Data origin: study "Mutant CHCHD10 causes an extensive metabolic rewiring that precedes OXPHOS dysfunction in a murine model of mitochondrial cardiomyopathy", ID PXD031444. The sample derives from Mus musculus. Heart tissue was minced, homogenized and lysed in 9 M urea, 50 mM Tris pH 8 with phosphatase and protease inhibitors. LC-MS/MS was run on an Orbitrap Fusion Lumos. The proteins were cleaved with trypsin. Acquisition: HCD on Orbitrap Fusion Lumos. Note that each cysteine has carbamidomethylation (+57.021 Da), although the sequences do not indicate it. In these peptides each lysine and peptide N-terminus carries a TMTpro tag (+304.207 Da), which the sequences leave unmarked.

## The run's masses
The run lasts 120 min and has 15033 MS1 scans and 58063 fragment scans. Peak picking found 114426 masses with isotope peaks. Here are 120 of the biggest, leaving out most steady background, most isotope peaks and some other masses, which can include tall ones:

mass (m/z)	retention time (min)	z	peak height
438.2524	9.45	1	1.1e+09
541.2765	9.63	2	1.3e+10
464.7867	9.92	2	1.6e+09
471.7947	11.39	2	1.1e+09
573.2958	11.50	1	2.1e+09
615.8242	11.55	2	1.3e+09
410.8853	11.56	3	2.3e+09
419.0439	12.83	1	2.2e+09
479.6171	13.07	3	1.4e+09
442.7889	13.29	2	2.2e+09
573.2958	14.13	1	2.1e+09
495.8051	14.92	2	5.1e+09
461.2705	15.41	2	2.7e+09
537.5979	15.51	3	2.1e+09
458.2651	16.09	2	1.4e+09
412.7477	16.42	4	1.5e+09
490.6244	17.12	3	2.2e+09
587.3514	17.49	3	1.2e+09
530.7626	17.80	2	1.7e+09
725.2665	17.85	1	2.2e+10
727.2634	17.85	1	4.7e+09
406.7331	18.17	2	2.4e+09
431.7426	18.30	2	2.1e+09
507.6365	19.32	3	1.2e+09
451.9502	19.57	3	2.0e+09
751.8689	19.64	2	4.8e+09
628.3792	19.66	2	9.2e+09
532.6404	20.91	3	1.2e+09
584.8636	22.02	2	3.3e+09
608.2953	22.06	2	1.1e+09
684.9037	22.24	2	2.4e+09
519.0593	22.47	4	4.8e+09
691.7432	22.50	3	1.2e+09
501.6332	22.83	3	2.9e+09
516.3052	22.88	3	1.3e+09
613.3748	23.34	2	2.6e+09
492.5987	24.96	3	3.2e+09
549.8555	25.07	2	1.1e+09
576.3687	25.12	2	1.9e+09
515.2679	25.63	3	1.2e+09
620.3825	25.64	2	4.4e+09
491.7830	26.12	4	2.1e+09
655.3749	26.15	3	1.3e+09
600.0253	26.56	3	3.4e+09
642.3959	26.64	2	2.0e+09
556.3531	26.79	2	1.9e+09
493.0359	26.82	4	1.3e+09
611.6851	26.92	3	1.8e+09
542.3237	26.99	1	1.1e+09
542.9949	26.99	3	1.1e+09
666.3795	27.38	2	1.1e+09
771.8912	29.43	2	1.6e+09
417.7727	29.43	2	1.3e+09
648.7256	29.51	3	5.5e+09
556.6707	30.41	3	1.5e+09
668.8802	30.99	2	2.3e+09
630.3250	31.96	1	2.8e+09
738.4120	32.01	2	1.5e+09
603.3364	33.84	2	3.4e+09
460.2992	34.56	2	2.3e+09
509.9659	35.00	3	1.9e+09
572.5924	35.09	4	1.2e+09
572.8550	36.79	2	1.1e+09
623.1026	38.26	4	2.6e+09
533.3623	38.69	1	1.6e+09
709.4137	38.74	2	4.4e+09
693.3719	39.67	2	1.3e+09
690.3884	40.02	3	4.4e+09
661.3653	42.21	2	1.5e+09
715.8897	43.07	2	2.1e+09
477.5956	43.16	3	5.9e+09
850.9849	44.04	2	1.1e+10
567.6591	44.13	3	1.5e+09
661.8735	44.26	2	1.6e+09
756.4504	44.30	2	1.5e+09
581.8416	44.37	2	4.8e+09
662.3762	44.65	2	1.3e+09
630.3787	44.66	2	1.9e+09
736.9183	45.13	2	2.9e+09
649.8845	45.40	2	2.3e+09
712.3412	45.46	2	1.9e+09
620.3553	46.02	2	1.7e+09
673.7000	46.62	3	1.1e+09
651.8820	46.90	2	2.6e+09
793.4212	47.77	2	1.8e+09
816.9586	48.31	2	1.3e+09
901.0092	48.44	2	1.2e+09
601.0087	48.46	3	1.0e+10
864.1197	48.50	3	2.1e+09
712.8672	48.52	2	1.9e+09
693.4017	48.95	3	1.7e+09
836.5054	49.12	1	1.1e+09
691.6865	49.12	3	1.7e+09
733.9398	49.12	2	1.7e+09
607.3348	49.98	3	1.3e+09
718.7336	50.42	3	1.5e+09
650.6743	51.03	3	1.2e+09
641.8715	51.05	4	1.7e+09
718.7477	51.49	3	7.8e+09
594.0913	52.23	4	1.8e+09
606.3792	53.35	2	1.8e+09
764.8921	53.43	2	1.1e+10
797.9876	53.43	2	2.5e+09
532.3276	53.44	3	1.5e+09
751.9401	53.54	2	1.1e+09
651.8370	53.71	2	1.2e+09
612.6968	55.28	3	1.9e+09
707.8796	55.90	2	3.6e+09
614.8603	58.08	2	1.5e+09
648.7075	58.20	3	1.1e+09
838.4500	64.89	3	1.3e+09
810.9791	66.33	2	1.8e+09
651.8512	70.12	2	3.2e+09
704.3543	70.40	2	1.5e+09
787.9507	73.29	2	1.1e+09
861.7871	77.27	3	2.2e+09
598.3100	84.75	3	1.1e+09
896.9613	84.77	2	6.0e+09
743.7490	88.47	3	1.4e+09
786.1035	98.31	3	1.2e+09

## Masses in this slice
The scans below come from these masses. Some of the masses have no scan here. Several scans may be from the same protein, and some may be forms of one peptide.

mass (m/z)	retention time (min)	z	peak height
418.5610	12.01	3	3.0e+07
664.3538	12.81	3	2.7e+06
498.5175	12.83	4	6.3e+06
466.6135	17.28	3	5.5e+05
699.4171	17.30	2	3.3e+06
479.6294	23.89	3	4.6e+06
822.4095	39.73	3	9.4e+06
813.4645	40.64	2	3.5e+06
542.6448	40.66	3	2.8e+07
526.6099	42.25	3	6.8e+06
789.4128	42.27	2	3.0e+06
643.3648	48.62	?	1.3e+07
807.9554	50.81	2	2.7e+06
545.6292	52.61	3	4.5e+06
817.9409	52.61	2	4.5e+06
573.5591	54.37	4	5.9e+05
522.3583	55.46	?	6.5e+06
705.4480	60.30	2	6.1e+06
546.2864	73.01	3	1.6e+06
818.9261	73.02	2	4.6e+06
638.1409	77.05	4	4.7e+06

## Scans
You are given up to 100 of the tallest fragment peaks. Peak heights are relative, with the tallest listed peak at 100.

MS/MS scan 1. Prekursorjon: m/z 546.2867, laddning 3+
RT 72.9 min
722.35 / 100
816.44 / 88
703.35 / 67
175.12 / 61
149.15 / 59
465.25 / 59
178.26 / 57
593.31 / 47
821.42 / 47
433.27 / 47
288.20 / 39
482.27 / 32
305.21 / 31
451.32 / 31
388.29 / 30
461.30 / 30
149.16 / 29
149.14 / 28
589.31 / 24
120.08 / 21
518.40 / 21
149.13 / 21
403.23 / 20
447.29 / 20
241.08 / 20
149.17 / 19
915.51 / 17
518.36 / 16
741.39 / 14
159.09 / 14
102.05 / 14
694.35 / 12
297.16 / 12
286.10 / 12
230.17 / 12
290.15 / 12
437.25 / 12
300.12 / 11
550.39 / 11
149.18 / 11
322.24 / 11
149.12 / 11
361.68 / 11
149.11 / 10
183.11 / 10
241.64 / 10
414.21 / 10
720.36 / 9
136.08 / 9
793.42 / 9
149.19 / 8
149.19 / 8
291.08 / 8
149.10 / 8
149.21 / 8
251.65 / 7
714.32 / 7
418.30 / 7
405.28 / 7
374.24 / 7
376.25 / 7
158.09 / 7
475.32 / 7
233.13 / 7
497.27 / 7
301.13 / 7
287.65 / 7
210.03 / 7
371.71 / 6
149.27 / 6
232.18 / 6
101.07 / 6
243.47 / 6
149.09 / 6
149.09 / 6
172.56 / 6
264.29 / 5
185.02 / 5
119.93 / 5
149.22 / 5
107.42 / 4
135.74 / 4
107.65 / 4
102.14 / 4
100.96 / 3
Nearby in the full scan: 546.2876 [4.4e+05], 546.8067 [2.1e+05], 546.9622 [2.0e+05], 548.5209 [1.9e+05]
Hits: {"CQEVINWLDR": 0.99}
Fragment matches:
- 175.12: y1
- 290.15: y2
- 403.23: y3
- 589.31: y4
- 703.35: y5
- 816.44: y6
- 915.51: y7
- 465.25: b1
- 593.31: b2
- 722.35: b3
- 821.42: b4
- 158.09: y1-NH3
- 437.25: a1
- 694.35: a3
- 793.42: a4
- 414.21: int INW
- 101.07: imm(Q)
- 102.05: imm(E)
- 159.09: imm(W)
- 305.21: whole tag

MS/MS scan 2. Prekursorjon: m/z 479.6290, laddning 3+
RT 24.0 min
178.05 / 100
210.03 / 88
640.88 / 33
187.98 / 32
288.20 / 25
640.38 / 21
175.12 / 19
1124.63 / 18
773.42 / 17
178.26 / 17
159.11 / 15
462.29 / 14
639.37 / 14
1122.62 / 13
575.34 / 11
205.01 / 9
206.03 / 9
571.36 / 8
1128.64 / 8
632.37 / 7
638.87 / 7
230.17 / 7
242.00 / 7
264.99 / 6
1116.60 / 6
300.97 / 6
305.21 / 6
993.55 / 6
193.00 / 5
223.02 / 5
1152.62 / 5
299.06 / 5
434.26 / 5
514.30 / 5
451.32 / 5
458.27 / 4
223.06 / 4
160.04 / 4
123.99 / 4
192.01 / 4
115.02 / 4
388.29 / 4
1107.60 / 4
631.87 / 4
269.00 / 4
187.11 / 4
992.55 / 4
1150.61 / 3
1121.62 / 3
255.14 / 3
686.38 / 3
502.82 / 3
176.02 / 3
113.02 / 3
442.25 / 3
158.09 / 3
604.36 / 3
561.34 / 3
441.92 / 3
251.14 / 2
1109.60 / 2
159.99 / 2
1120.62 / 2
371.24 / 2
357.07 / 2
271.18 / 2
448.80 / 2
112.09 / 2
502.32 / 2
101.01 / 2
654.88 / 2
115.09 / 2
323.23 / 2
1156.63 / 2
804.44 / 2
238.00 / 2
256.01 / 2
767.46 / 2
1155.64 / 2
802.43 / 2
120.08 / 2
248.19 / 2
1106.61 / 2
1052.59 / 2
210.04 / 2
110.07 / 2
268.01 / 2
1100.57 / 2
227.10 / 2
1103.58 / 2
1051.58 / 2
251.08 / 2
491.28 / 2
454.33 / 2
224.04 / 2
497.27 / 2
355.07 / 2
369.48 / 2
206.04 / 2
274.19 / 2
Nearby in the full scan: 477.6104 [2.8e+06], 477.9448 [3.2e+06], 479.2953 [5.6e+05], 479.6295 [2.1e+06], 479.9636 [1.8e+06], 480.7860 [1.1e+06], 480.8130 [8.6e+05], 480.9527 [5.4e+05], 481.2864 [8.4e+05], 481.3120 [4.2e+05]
Hits: {"EGKPELR": 0.65, "other": 0.35}
Fragment matches:
- 175.12: y1
- 288.20: y2
- 514.30: y4
- 502.32: y6++
- 434.26: b1
- 491.28: b2
- 462.29: b3++
- 575.34: b5++
- 158.09: y1-NH3
- 271.18: y2-NH3
- 497.27: y4-NH3
- 112.09: imm(R-NH3)
- 305.21: whole tag

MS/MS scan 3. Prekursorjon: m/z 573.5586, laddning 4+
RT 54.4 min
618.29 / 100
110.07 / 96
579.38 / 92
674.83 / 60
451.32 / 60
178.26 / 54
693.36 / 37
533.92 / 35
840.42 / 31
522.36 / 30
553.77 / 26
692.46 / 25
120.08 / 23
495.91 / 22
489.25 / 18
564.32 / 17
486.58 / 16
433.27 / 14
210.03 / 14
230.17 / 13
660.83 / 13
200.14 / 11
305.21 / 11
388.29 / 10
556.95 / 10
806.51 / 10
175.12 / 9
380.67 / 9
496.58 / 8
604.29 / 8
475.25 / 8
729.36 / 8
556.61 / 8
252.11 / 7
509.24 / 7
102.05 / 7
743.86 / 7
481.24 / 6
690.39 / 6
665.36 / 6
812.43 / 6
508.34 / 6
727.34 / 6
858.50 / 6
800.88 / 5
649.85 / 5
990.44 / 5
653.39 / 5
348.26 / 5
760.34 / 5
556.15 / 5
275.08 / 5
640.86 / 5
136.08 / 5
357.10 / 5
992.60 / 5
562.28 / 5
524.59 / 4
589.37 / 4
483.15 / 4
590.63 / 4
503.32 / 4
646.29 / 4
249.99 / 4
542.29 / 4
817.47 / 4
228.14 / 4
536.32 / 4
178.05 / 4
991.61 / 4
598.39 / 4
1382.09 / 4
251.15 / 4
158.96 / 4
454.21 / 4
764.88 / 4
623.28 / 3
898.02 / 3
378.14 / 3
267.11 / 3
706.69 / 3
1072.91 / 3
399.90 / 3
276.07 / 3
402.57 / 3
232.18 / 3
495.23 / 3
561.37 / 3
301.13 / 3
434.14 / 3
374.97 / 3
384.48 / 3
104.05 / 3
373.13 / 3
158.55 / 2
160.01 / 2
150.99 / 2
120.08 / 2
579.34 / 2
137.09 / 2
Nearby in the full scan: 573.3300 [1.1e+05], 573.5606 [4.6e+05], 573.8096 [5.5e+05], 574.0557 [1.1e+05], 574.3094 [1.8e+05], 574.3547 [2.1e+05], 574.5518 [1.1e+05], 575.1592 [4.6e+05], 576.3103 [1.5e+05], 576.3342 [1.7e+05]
Hits: {"AGMEFHEELHNLGAK": 0.99}
Fragment matches:
- 451.32: y1
- 522.36: y2
- 579.38: y3
- 692.46: y4
- 806.51: y5
- 433.27: b2
- 564.32: b3
- 693.36: b4
- 840.42: b5
- 489.25: b6++
- 553.77: b7++
- 618.29: b8++
- 674.83: b9++
- 495.91: b10+++
- 533.92: b11+++
- 590.63: b13+++
- 561.37: y3-H2O
- 348.26: a1
- 536.32: a3
- 665.36: a4
- 812.43: a5
- 200.14: int NL-CO
- 228.14: int NL
- 251.15: int LH
- 252.11: int HN
- 267.11: int HE
- 509.24: int HEEL
- 102.05: imm(E)
- 104.05: imm(M)
- 110.07: imm(H)
- 120.08: imm(F)
- 305.21: whole tag

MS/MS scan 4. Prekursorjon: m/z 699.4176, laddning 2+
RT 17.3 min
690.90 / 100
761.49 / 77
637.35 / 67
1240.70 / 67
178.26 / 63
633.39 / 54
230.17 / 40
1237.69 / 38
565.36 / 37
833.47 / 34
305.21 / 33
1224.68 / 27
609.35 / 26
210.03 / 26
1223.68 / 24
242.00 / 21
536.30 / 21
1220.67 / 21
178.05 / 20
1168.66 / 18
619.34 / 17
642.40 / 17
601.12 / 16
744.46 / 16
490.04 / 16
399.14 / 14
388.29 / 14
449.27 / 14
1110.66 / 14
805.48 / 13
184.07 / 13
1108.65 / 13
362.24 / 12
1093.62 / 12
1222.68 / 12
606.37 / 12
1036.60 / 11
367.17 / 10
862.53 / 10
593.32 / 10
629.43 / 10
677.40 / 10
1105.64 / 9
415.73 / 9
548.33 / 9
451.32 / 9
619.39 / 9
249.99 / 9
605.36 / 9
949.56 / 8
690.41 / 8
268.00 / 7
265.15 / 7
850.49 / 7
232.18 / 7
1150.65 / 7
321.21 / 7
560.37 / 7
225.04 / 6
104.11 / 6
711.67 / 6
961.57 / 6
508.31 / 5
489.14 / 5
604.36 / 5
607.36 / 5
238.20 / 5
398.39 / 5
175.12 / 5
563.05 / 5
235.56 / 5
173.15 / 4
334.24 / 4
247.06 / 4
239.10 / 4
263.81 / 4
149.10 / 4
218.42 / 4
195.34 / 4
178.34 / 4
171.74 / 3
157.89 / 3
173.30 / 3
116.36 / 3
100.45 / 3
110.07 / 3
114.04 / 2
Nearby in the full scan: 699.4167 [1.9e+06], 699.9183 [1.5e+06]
Hits: {"GSSTPVKN": 0.99}
Fragment matches:
- 565.36: y2
- 761.49: y4
- 862.53: y5
- 949.56: y6
- 1036.60: y7
- 362.24: b1
- 449.27: b2
- 536.30: b3
- 637.35: b4
- 833.47: b6
- 633.39: b7++
- 548.33: y2-NH3
- 744.46: y4-NH3
- 619.34: b4-H2O
- 334.24: a1
- 508.31: a3
- 609.35: a4
- 805.48: a6
- 690.41: precursor-H2O++
- 690.90: precursor-NH3++
- 629.43: int PVK
- 305.21: whole tag

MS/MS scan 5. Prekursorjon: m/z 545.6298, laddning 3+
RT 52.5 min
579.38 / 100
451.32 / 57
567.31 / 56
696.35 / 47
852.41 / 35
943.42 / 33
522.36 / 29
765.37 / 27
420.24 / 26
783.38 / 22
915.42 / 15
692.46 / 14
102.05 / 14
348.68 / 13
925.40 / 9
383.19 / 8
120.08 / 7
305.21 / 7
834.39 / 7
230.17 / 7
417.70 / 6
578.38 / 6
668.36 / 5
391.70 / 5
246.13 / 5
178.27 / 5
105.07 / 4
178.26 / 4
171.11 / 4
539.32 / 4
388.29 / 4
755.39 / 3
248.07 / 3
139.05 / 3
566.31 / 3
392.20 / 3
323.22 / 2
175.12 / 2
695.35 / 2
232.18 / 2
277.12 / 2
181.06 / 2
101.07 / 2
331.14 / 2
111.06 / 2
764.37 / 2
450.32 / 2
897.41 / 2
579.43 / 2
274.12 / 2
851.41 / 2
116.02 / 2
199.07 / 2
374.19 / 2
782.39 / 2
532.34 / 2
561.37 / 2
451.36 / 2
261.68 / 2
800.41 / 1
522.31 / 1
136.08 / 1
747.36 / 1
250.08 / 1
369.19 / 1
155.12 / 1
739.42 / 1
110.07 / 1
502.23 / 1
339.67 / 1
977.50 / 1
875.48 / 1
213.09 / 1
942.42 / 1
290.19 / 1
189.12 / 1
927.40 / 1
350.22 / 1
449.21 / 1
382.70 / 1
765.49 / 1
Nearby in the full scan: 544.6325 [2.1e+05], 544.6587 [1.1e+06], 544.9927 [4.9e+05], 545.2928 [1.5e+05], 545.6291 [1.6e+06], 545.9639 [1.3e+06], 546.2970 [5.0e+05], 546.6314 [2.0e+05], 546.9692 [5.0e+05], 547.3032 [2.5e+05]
Hits: {"DFESCLGAK": 0.99}
Fragment matches:
- 451.32: y1
- 522.36: y2
- 261.68: y2++
- 579.38: y3
- 290.19: y3++
- 692.46: y4
- 420.24: b1
- 567.31: b2
- 696.35: b3
- 783.38: b4
- 943.42: b5
- 561.37: y3-H2O
- 765.37: b4-H2O
- 925.40: b5-H2O
- 539.32: a2
- 668.36: a3
- 755.39: a4
- 915.42: a5
- 171.11: int LG
- 246.13: int CL-CO
- 248.07: int SC
- 274.12: int CL
- 277.12: int FE
- 331.14: int CLG
- 102.05: imm(E)
- 120.08: imm(F)
- 305.21: whole tag

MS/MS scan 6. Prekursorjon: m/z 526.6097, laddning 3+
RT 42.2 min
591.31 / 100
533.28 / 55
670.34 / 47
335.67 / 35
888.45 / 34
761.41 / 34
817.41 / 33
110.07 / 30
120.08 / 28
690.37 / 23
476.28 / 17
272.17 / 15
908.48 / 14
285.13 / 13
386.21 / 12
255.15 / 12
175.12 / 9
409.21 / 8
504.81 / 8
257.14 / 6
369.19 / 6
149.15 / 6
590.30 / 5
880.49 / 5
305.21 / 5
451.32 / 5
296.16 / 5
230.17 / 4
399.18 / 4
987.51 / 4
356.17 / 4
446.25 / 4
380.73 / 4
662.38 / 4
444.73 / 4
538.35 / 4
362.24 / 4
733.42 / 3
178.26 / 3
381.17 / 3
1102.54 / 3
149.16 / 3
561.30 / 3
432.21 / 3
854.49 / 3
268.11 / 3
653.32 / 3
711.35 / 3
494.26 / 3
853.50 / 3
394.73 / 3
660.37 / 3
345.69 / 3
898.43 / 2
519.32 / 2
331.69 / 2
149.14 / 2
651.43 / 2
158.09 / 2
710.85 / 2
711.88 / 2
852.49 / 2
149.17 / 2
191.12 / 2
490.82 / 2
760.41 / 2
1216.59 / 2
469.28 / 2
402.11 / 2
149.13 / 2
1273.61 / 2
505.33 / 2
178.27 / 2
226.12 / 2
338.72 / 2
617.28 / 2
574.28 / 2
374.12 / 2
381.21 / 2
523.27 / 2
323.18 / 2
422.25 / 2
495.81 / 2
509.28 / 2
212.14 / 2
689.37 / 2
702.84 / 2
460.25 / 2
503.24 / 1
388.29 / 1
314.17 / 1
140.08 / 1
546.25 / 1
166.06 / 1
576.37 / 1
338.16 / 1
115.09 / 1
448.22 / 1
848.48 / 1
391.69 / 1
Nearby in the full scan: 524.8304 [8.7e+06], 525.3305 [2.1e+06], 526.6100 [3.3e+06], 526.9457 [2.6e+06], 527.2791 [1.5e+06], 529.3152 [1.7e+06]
Hits: {"GNDVAFHFNPR": 0.99}
Fragment matches:
- 175.12: y1
- 272.17: y2
- 386.21: y3
- 533.28: y4
- 670.34: y5
- 335.67: y5++
- 817.41: y6
- 409.21: y6++
- 888.45: y7
- 444.73: y7++
- 987.51: y8
- 494.26: y8++
- 1102.54: y9
- 1216.59: y10
- 362.24: b1
- 476.28: b2
- 591.31: b3
- 690.37: b4
- 761.41: b5
- 908.48: b6
- 523.27: b7++
- 158.09: y1-NH3
- 255.15: y2-NH3
- 369.19: y3-NH3
- 653.32: y5-NH3
- 574.28: b3-NH3
- 662.38: a4
- 733.42: a5
- 880.49: a6
- 257.14: int FH-CO
- 285.13: int FH
- 356.17: int AFH
- 399.18: int HFN
- 432.21: int FHF
- 503.24: int AFHF
- 546.25: int FHFN
- 110.07: imm(H)
- 120.08: imm(F)
- 305.21: whole tag

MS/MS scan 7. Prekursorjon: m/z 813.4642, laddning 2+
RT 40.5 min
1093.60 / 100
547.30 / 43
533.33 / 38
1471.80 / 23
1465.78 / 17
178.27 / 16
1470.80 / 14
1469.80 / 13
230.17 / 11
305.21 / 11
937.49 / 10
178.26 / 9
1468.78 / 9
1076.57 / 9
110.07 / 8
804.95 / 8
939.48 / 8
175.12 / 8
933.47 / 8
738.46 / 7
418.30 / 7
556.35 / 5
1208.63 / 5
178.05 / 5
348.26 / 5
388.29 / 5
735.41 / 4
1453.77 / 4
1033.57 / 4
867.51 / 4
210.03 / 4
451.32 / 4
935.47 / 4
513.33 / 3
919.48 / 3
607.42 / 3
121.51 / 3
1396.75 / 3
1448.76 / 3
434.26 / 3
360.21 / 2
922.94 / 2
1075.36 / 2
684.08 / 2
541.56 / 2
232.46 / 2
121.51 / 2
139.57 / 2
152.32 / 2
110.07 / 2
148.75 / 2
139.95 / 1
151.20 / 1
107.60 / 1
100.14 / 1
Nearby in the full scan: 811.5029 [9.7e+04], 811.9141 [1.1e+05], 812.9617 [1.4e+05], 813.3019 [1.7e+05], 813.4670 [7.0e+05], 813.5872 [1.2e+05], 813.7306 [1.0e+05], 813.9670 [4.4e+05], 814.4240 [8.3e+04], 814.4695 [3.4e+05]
Hits: {"LDPEEMKR": 0.98}
Fragment matches:
- 175.12: y1
- 607.42: y2
- 738.46: y3
- 867.51: y4
- 434.26: y4++
- 1093.60: y6
- 547.30: y6++
- 1208.63: y7
- 418.30: b1
- 533.33: b2
- 1076.57: y6-NH3
- 804.95: precursor-NH3++
- 919.48: int PEEMK
- 305.21: whole tag

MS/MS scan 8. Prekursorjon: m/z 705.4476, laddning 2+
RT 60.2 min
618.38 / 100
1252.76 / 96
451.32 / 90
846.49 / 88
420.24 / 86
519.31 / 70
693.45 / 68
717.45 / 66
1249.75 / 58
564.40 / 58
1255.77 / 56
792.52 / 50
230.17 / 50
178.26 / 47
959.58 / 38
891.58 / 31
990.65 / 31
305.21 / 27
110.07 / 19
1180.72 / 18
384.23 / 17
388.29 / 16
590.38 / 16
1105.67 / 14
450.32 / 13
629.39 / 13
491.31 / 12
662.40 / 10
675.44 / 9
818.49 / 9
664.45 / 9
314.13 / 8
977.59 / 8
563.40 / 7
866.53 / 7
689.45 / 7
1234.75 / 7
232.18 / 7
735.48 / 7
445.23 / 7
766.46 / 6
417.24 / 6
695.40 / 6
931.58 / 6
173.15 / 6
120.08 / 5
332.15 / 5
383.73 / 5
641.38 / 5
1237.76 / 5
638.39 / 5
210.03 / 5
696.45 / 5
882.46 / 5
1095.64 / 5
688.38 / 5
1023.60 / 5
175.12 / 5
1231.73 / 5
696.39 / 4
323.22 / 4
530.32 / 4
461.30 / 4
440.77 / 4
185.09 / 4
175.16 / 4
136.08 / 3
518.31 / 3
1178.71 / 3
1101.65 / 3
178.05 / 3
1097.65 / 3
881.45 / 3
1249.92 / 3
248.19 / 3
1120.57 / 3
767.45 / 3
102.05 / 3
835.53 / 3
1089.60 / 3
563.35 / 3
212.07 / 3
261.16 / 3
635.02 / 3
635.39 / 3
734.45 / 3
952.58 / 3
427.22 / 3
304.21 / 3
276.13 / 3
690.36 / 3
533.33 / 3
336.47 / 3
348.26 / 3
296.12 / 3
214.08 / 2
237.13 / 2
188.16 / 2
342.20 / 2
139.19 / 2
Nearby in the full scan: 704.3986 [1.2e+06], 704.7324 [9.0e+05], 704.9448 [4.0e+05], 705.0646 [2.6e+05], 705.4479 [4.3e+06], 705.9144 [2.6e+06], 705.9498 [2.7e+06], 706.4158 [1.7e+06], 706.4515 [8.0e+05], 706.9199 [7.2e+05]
Hits: {"DVVVELK": 0.99}
Fragment matches:
- 451.32: y1
- 564.40: y2
- 693.45: y3
- 792.52: y4
- 891.58: y5
- 990.65: y6
- 420.24: b1
- 519.31: b2
- 618.38: b3
- 717.45: b4
- 846.49: b5
- 959.58: b6
- 675.44: y3-H2O
- 491.31: a2
- 590.38: a3
- 689.45: a4
- 818.49: a5
- 931.58: a6
- 696.45: precursor-H2O++
- 342.20: int VEL
- 102.05: imm(E)
- 305.21: whole tag

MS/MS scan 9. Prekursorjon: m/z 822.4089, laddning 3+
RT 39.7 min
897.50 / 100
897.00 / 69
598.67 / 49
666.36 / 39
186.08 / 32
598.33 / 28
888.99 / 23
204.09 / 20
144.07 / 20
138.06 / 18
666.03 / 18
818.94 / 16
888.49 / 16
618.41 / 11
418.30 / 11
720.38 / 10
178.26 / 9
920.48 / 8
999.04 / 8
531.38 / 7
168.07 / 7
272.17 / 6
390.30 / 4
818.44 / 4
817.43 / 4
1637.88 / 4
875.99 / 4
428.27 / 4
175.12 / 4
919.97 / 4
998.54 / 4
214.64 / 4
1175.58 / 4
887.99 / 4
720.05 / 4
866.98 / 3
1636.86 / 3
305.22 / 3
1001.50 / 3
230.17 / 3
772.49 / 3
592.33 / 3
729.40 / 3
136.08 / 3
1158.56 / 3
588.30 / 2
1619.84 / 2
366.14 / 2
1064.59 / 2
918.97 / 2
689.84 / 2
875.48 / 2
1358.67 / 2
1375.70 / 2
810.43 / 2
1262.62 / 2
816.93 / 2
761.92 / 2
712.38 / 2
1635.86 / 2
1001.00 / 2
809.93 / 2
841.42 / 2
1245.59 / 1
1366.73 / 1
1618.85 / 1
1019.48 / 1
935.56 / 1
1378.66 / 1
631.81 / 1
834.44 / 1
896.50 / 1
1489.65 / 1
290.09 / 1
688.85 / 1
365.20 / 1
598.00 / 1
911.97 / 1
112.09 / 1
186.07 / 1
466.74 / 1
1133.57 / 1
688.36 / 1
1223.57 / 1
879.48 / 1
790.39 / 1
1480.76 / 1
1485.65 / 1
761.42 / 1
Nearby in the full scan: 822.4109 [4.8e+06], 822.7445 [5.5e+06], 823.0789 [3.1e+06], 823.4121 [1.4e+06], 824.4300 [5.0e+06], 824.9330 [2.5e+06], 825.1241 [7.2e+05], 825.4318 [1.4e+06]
Hits: unassigned

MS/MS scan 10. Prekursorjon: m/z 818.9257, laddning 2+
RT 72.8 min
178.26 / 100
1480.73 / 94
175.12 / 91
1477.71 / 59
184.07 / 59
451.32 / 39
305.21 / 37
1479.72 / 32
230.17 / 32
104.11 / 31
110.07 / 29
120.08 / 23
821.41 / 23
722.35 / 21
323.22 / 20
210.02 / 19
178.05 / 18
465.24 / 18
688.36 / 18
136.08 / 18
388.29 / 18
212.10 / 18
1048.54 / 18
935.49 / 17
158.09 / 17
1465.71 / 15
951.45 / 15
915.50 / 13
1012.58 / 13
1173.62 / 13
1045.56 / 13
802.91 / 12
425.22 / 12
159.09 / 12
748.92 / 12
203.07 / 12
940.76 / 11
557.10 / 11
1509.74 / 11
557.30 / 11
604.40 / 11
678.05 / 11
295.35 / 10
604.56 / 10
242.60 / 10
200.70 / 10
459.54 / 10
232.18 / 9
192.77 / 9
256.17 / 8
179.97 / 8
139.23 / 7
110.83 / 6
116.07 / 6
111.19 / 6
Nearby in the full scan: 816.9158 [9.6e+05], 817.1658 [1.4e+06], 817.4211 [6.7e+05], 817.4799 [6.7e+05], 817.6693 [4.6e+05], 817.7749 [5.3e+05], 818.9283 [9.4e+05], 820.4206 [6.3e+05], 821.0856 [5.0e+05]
The same neutral mass as scan 1, in a different charge state and at about the same time. The peaks in common include that scan's b1, b3, b4, y1 and y7.
Hits: {"CQEVINWLDR": 0.98}
Fragment matches:
- 175.12: y1
- 915.50: y7
- 465.24: b1
- 722.35: b3
- 821.41: b4
- 1048.54: b6
- 158.09: y1-NH3
- 159.09: imm(W)
- 305.21: whole tag

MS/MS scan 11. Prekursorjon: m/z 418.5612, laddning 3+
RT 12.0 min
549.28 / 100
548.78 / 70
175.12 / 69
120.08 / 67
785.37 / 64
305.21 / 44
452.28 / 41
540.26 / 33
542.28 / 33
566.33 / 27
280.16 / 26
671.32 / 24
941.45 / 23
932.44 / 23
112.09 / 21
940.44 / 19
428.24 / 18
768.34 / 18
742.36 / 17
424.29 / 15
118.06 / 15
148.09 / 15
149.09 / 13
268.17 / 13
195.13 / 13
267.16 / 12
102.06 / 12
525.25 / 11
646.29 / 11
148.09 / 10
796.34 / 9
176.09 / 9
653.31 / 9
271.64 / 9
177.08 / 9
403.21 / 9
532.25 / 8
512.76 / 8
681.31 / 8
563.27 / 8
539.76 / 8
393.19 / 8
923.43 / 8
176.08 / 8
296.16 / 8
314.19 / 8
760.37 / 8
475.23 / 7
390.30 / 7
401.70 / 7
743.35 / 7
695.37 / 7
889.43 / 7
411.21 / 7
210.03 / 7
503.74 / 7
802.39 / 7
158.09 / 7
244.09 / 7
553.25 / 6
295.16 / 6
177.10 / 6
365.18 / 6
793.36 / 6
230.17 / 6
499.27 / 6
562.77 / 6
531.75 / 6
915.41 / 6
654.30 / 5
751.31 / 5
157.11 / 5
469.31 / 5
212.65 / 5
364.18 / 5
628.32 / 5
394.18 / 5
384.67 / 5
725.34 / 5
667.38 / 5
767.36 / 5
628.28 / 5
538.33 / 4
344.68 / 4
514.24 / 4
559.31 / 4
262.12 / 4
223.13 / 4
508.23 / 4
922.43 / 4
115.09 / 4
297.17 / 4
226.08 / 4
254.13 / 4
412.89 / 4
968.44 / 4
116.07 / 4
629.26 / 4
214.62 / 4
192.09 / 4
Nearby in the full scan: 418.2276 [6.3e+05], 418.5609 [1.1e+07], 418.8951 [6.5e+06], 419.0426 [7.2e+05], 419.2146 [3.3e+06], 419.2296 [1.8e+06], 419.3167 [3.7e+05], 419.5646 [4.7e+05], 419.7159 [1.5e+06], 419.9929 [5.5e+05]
Hits: {"FNENNRR": 0.99}
Fragment matches:
- 175.12: y1
- 223.13: y3++
- 559.31: y4
- 280.16: y4++
- 344.68: y5++
- 802.39: y6
- 401.70: y6++
- 452.28: b1
- 566.33: b2
- 695.37: b3
- 157.11: y1-H2O
- 158.09: y1-NH3
- 314.19: y2-NH3
- 428.24: y3-NH3
- 214.62: y3-NH3++
- 542.28: y4-NH3
- 271.64: y4-NH3++
- 671.32: y5-NH3
- 785.37: y6-NH3
- 393.19: y6-NH3++
- 424.29: a1
- 538.33: a2
- 667.38: a3
- 412.89: precursor-NH3+++
- 514.24: int ENNR
- 102.06: imm(E)
- 112.09: imm(R-NH3)
- 120.08: imm(F)
- 305.21: whole tag

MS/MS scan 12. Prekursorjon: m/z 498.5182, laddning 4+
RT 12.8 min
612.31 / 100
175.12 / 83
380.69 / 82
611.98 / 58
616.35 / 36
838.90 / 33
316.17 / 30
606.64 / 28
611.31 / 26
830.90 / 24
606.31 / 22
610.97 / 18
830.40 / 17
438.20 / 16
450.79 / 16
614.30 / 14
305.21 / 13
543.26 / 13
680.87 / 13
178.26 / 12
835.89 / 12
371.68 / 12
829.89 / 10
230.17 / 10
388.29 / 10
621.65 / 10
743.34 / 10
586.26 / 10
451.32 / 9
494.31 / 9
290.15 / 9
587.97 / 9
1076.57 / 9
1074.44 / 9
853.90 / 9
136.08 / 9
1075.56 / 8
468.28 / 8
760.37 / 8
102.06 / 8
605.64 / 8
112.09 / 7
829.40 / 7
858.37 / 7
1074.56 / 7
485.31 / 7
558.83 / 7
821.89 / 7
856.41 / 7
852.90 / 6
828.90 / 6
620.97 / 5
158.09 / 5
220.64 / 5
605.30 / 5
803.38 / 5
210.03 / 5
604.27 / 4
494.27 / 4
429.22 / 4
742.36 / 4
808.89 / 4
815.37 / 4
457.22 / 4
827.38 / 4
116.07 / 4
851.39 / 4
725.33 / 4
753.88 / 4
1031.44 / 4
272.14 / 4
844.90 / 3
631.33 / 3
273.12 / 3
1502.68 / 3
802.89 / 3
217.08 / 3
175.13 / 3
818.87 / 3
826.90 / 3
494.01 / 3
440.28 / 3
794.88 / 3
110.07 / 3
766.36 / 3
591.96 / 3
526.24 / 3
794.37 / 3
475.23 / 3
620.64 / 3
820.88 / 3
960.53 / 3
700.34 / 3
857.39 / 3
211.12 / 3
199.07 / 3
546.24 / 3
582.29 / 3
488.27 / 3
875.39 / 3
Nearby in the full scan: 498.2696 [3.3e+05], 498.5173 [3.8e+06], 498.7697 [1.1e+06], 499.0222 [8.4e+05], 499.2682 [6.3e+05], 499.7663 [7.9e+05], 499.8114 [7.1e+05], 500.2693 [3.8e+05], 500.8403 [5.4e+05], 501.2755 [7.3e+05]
Hits: {"YKSEDEANRDR": 0.99}
Fragment matches:
- 175.12: y1
- 290.15: y2
- 631.33: y5
- 316.17: y5++
- 760.37: y6
- 380.69: y6++
- 875.39: y7
- 438.20: y7++
- 546.24: y9++
- 468.28: b1
- 450.79: b2++
- 494.31: b3++
- 558.83: b4++
- 616.35: b5++
- 680.87: b6++
- 158.09: y1-NH3
- 272.14: y2-H2O
- 273.12: y2-NH3
- 429.22: y3-NH3
- 543.26: y4-NH3
- 614.30: y5-NH3
- 742.36: y6-H2O
- 743.34: y6-NH3
- 371.68: y6-H2O++
- 857.39: y7-H2O
- 858.37: y7-NH3
- 1074.44: y9-NH3
- 753.88: y10-NH3++
- 485.31: b3-H2O++
- 440.28: a1
- 494.01: precursor-H2O++++
- 199.07: int SE-H2O
- 217.08: int SE
- 457.22: int ANRD
- 102.06: imm(E)
- 112.09: imm(R-NH3)
- 136.08: imm(Y)
- 305.21: whole tag
- 494.27: precursor-H2O++++ M+1

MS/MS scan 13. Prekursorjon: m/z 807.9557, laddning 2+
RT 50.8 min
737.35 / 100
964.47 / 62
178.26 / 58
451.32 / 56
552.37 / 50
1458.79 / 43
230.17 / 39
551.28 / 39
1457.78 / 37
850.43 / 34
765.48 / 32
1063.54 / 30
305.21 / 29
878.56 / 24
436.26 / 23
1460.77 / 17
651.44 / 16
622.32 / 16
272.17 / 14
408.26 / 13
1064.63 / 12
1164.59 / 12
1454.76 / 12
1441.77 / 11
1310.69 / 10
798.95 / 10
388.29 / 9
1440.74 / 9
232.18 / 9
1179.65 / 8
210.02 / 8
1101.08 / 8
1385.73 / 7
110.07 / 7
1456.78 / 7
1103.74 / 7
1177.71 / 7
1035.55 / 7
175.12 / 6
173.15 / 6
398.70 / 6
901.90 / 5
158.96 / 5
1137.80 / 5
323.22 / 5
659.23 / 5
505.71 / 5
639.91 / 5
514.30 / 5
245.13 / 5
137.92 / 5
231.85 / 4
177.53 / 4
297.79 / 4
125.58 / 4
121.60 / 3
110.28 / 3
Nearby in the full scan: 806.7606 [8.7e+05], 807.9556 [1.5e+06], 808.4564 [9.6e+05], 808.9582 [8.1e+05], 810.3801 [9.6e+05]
Hits: {"MDADINVTK": 0.99}
Fragment matches:
- 451.32: y1
- 552.37: y2
- 651.44: y3
- 765.48: y4
- 878.56: y5
- 1064.63: y7
- 1179.65: y8
- 436.26: b1
- 551.28: b2
- 622.32: b3
- 737.35: b4
- 850.43: b5
- 964.47: b6
- 1063.54: b7
- 1164.59: b8
- 408.26: a1
- 1035.55: a7
- 798.95: precursor-H2O++
- 305.21: whole tag

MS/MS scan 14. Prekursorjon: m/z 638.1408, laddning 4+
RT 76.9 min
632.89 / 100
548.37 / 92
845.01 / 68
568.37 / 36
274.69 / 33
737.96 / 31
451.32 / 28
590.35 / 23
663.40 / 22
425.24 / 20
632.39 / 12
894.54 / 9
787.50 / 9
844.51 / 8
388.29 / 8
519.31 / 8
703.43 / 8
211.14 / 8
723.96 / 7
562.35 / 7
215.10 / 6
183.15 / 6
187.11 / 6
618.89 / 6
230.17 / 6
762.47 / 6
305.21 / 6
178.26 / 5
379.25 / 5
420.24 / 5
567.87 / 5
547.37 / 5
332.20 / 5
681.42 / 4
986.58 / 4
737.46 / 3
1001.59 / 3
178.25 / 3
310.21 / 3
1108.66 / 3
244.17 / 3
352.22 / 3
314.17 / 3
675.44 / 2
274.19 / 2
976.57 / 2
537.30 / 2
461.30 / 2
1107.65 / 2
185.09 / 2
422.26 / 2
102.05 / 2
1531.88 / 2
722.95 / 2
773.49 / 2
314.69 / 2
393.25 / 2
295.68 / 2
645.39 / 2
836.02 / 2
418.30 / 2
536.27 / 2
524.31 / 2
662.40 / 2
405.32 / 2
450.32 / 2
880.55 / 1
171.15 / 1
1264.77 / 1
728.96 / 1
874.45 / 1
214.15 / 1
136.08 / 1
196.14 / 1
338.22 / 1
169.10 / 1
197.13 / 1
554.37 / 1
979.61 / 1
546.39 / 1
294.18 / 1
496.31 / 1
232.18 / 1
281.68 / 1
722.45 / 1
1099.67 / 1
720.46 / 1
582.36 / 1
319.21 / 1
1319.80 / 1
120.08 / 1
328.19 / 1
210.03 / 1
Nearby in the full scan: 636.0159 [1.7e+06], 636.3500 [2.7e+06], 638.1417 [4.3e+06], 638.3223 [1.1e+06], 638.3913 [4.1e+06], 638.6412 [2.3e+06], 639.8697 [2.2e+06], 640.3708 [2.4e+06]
Hits: {"DVAIKEPLVDVVDPK": 0.99}
Fragment matches:
- 451.32: y1
- 548.37: y2
- 274.69: y2++
- 663.40: y3
- 332.20: y3++
- 762.47: y4
- 976.57: y6
- 420.24: b1
- 519.31: b2
- 590.35: b3
- 703.43: b4
- 568.37: b5++
- 1264.77: b6
- 632.89: b6++
- 681.42: b7++
- 737.96: b8++
- 787.50: b9++
- 845.01: b10++
- 894.54: b11++
- 1001.59: b13++
- 645.39: y3-H2O
- 844.51: y5-NH3
- 422.26: y5-H2O++
- 728.96: b8-H2O++
- 562.35: a3
- 675.44: a4
- 183.15: int PL-CO
- 187.11: int VD-CO
- 211.14: int PL
- 215.10: int VD
- 310.21: int PLV
- 314.17: int VDV
- 328.19: int LVD
- 425.24: int PLVD
- 524.31: int PLVDV
- 546.39: int IK
- 102.05: imm(E)
- 305.21: whole tag

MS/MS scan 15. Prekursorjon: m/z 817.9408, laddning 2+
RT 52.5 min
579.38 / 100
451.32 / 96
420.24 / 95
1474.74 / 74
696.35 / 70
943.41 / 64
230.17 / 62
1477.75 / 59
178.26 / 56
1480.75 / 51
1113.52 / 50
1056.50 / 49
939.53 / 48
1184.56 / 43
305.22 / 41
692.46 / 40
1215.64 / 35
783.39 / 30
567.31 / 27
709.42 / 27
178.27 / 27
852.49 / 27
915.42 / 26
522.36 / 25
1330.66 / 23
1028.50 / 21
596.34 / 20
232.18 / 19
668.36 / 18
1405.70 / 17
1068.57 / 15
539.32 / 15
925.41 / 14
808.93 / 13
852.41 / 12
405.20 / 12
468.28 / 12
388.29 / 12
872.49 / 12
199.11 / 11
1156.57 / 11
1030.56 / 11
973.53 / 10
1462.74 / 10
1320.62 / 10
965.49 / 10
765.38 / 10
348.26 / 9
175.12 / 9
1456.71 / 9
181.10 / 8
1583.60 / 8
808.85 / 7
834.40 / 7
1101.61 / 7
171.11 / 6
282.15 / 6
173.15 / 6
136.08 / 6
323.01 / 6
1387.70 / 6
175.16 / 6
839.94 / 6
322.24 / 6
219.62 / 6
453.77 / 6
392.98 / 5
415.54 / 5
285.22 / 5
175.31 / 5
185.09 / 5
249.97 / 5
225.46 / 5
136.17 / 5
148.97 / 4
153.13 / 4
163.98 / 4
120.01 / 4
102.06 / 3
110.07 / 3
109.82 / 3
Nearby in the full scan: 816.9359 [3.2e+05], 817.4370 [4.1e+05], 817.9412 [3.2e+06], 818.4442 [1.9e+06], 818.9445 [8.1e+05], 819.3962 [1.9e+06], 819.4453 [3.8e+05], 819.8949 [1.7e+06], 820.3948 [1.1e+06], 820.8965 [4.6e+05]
The same neutral mass as scan 5, in a different charge state and at about the same time. Shared peaks include scan 5's b2, b3, b4, b5, y1, y2, y3 and y4.
Hits: {"DFESCLGAK": 0.99}
Fragment matches:
- 451.32: y1
- 522.36: y2
- 579.38: y3
- 692.46: y4
- 852.49: y5
- 939.53: y6
- 1068.57: y7
- 1215.64: y8
- 420.24: b1
- 567.31: b2
- 696.35: b3
- 783.39: b4
- 943.41: b5
- 1056.50: b6
- 1113.52: b7
- 1184.56: b8
- 765.38: b4-H2O
- 925.41: b5-H2O
- 539.32: a2
- 668.36: a3
- 915.42: a5
- 1028.50: a6
- 1156.57: a8
- 808.93: precursor-H2O++
- 171.11: int LG
- 102.06: imm(E)
- 305.22: whole tag

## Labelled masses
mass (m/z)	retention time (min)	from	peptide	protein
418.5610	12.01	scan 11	FNENNRR	Lgals3
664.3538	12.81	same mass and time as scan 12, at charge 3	YKSEDEANRDR	Hspa2
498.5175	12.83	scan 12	YKSEDEANRDR	Hspa2
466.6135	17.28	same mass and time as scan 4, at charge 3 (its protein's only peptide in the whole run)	GSSTPVKN	Dctn6 (rests on one peptide)
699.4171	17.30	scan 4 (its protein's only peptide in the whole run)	GSSTPVKN	Dctn6 (rests on one peptide)
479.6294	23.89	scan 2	EGKPELR (uncertain)	Fnbp1, if the peptide is right
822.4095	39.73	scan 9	no label	-
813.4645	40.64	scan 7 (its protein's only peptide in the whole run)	LDPEEMKR	Tomm5 (rests on one peptide)
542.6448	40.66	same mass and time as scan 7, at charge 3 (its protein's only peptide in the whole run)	LDPEEMKR	Tomm5 (rests on one peptide)
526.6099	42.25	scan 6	GNDVAFHFNPR	Lgals3
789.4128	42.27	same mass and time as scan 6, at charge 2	GNDVAFHFNPR	Lgals3
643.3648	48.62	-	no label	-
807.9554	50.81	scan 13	MDADINVTK	Fnbp1
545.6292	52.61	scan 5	DFESCLGAK	Aco1
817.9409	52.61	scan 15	DFESCLGAK	Aco1
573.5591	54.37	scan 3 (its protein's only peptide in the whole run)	AGMEFHEELHNLGAK	Plcl1 (rests on one peptide)
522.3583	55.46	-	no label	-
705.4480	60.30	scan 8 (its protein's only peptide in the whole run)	DVVVELK	Lsm2 (rests on one peptide)
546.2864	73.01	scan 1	CQEVINWLDR	Hspa2
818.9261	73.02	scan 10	CQEVINWLDR	Hspa2
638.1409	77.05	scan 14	DVAIKEPLVDVVDPK	Prmt1

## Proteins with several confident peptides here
- Scans 1, 10 and 12: 2 peptides of Heat shock-related 70 kDa protein 2 (Hspa2, P17156). These scans cover residues 528-538 and 577-586 of its 633 residues.
- Scans 6 and 11: 2 peptides of Galectin-3 (Lgals3, P16110). These scans cover residues 166-183 of its 264 residues.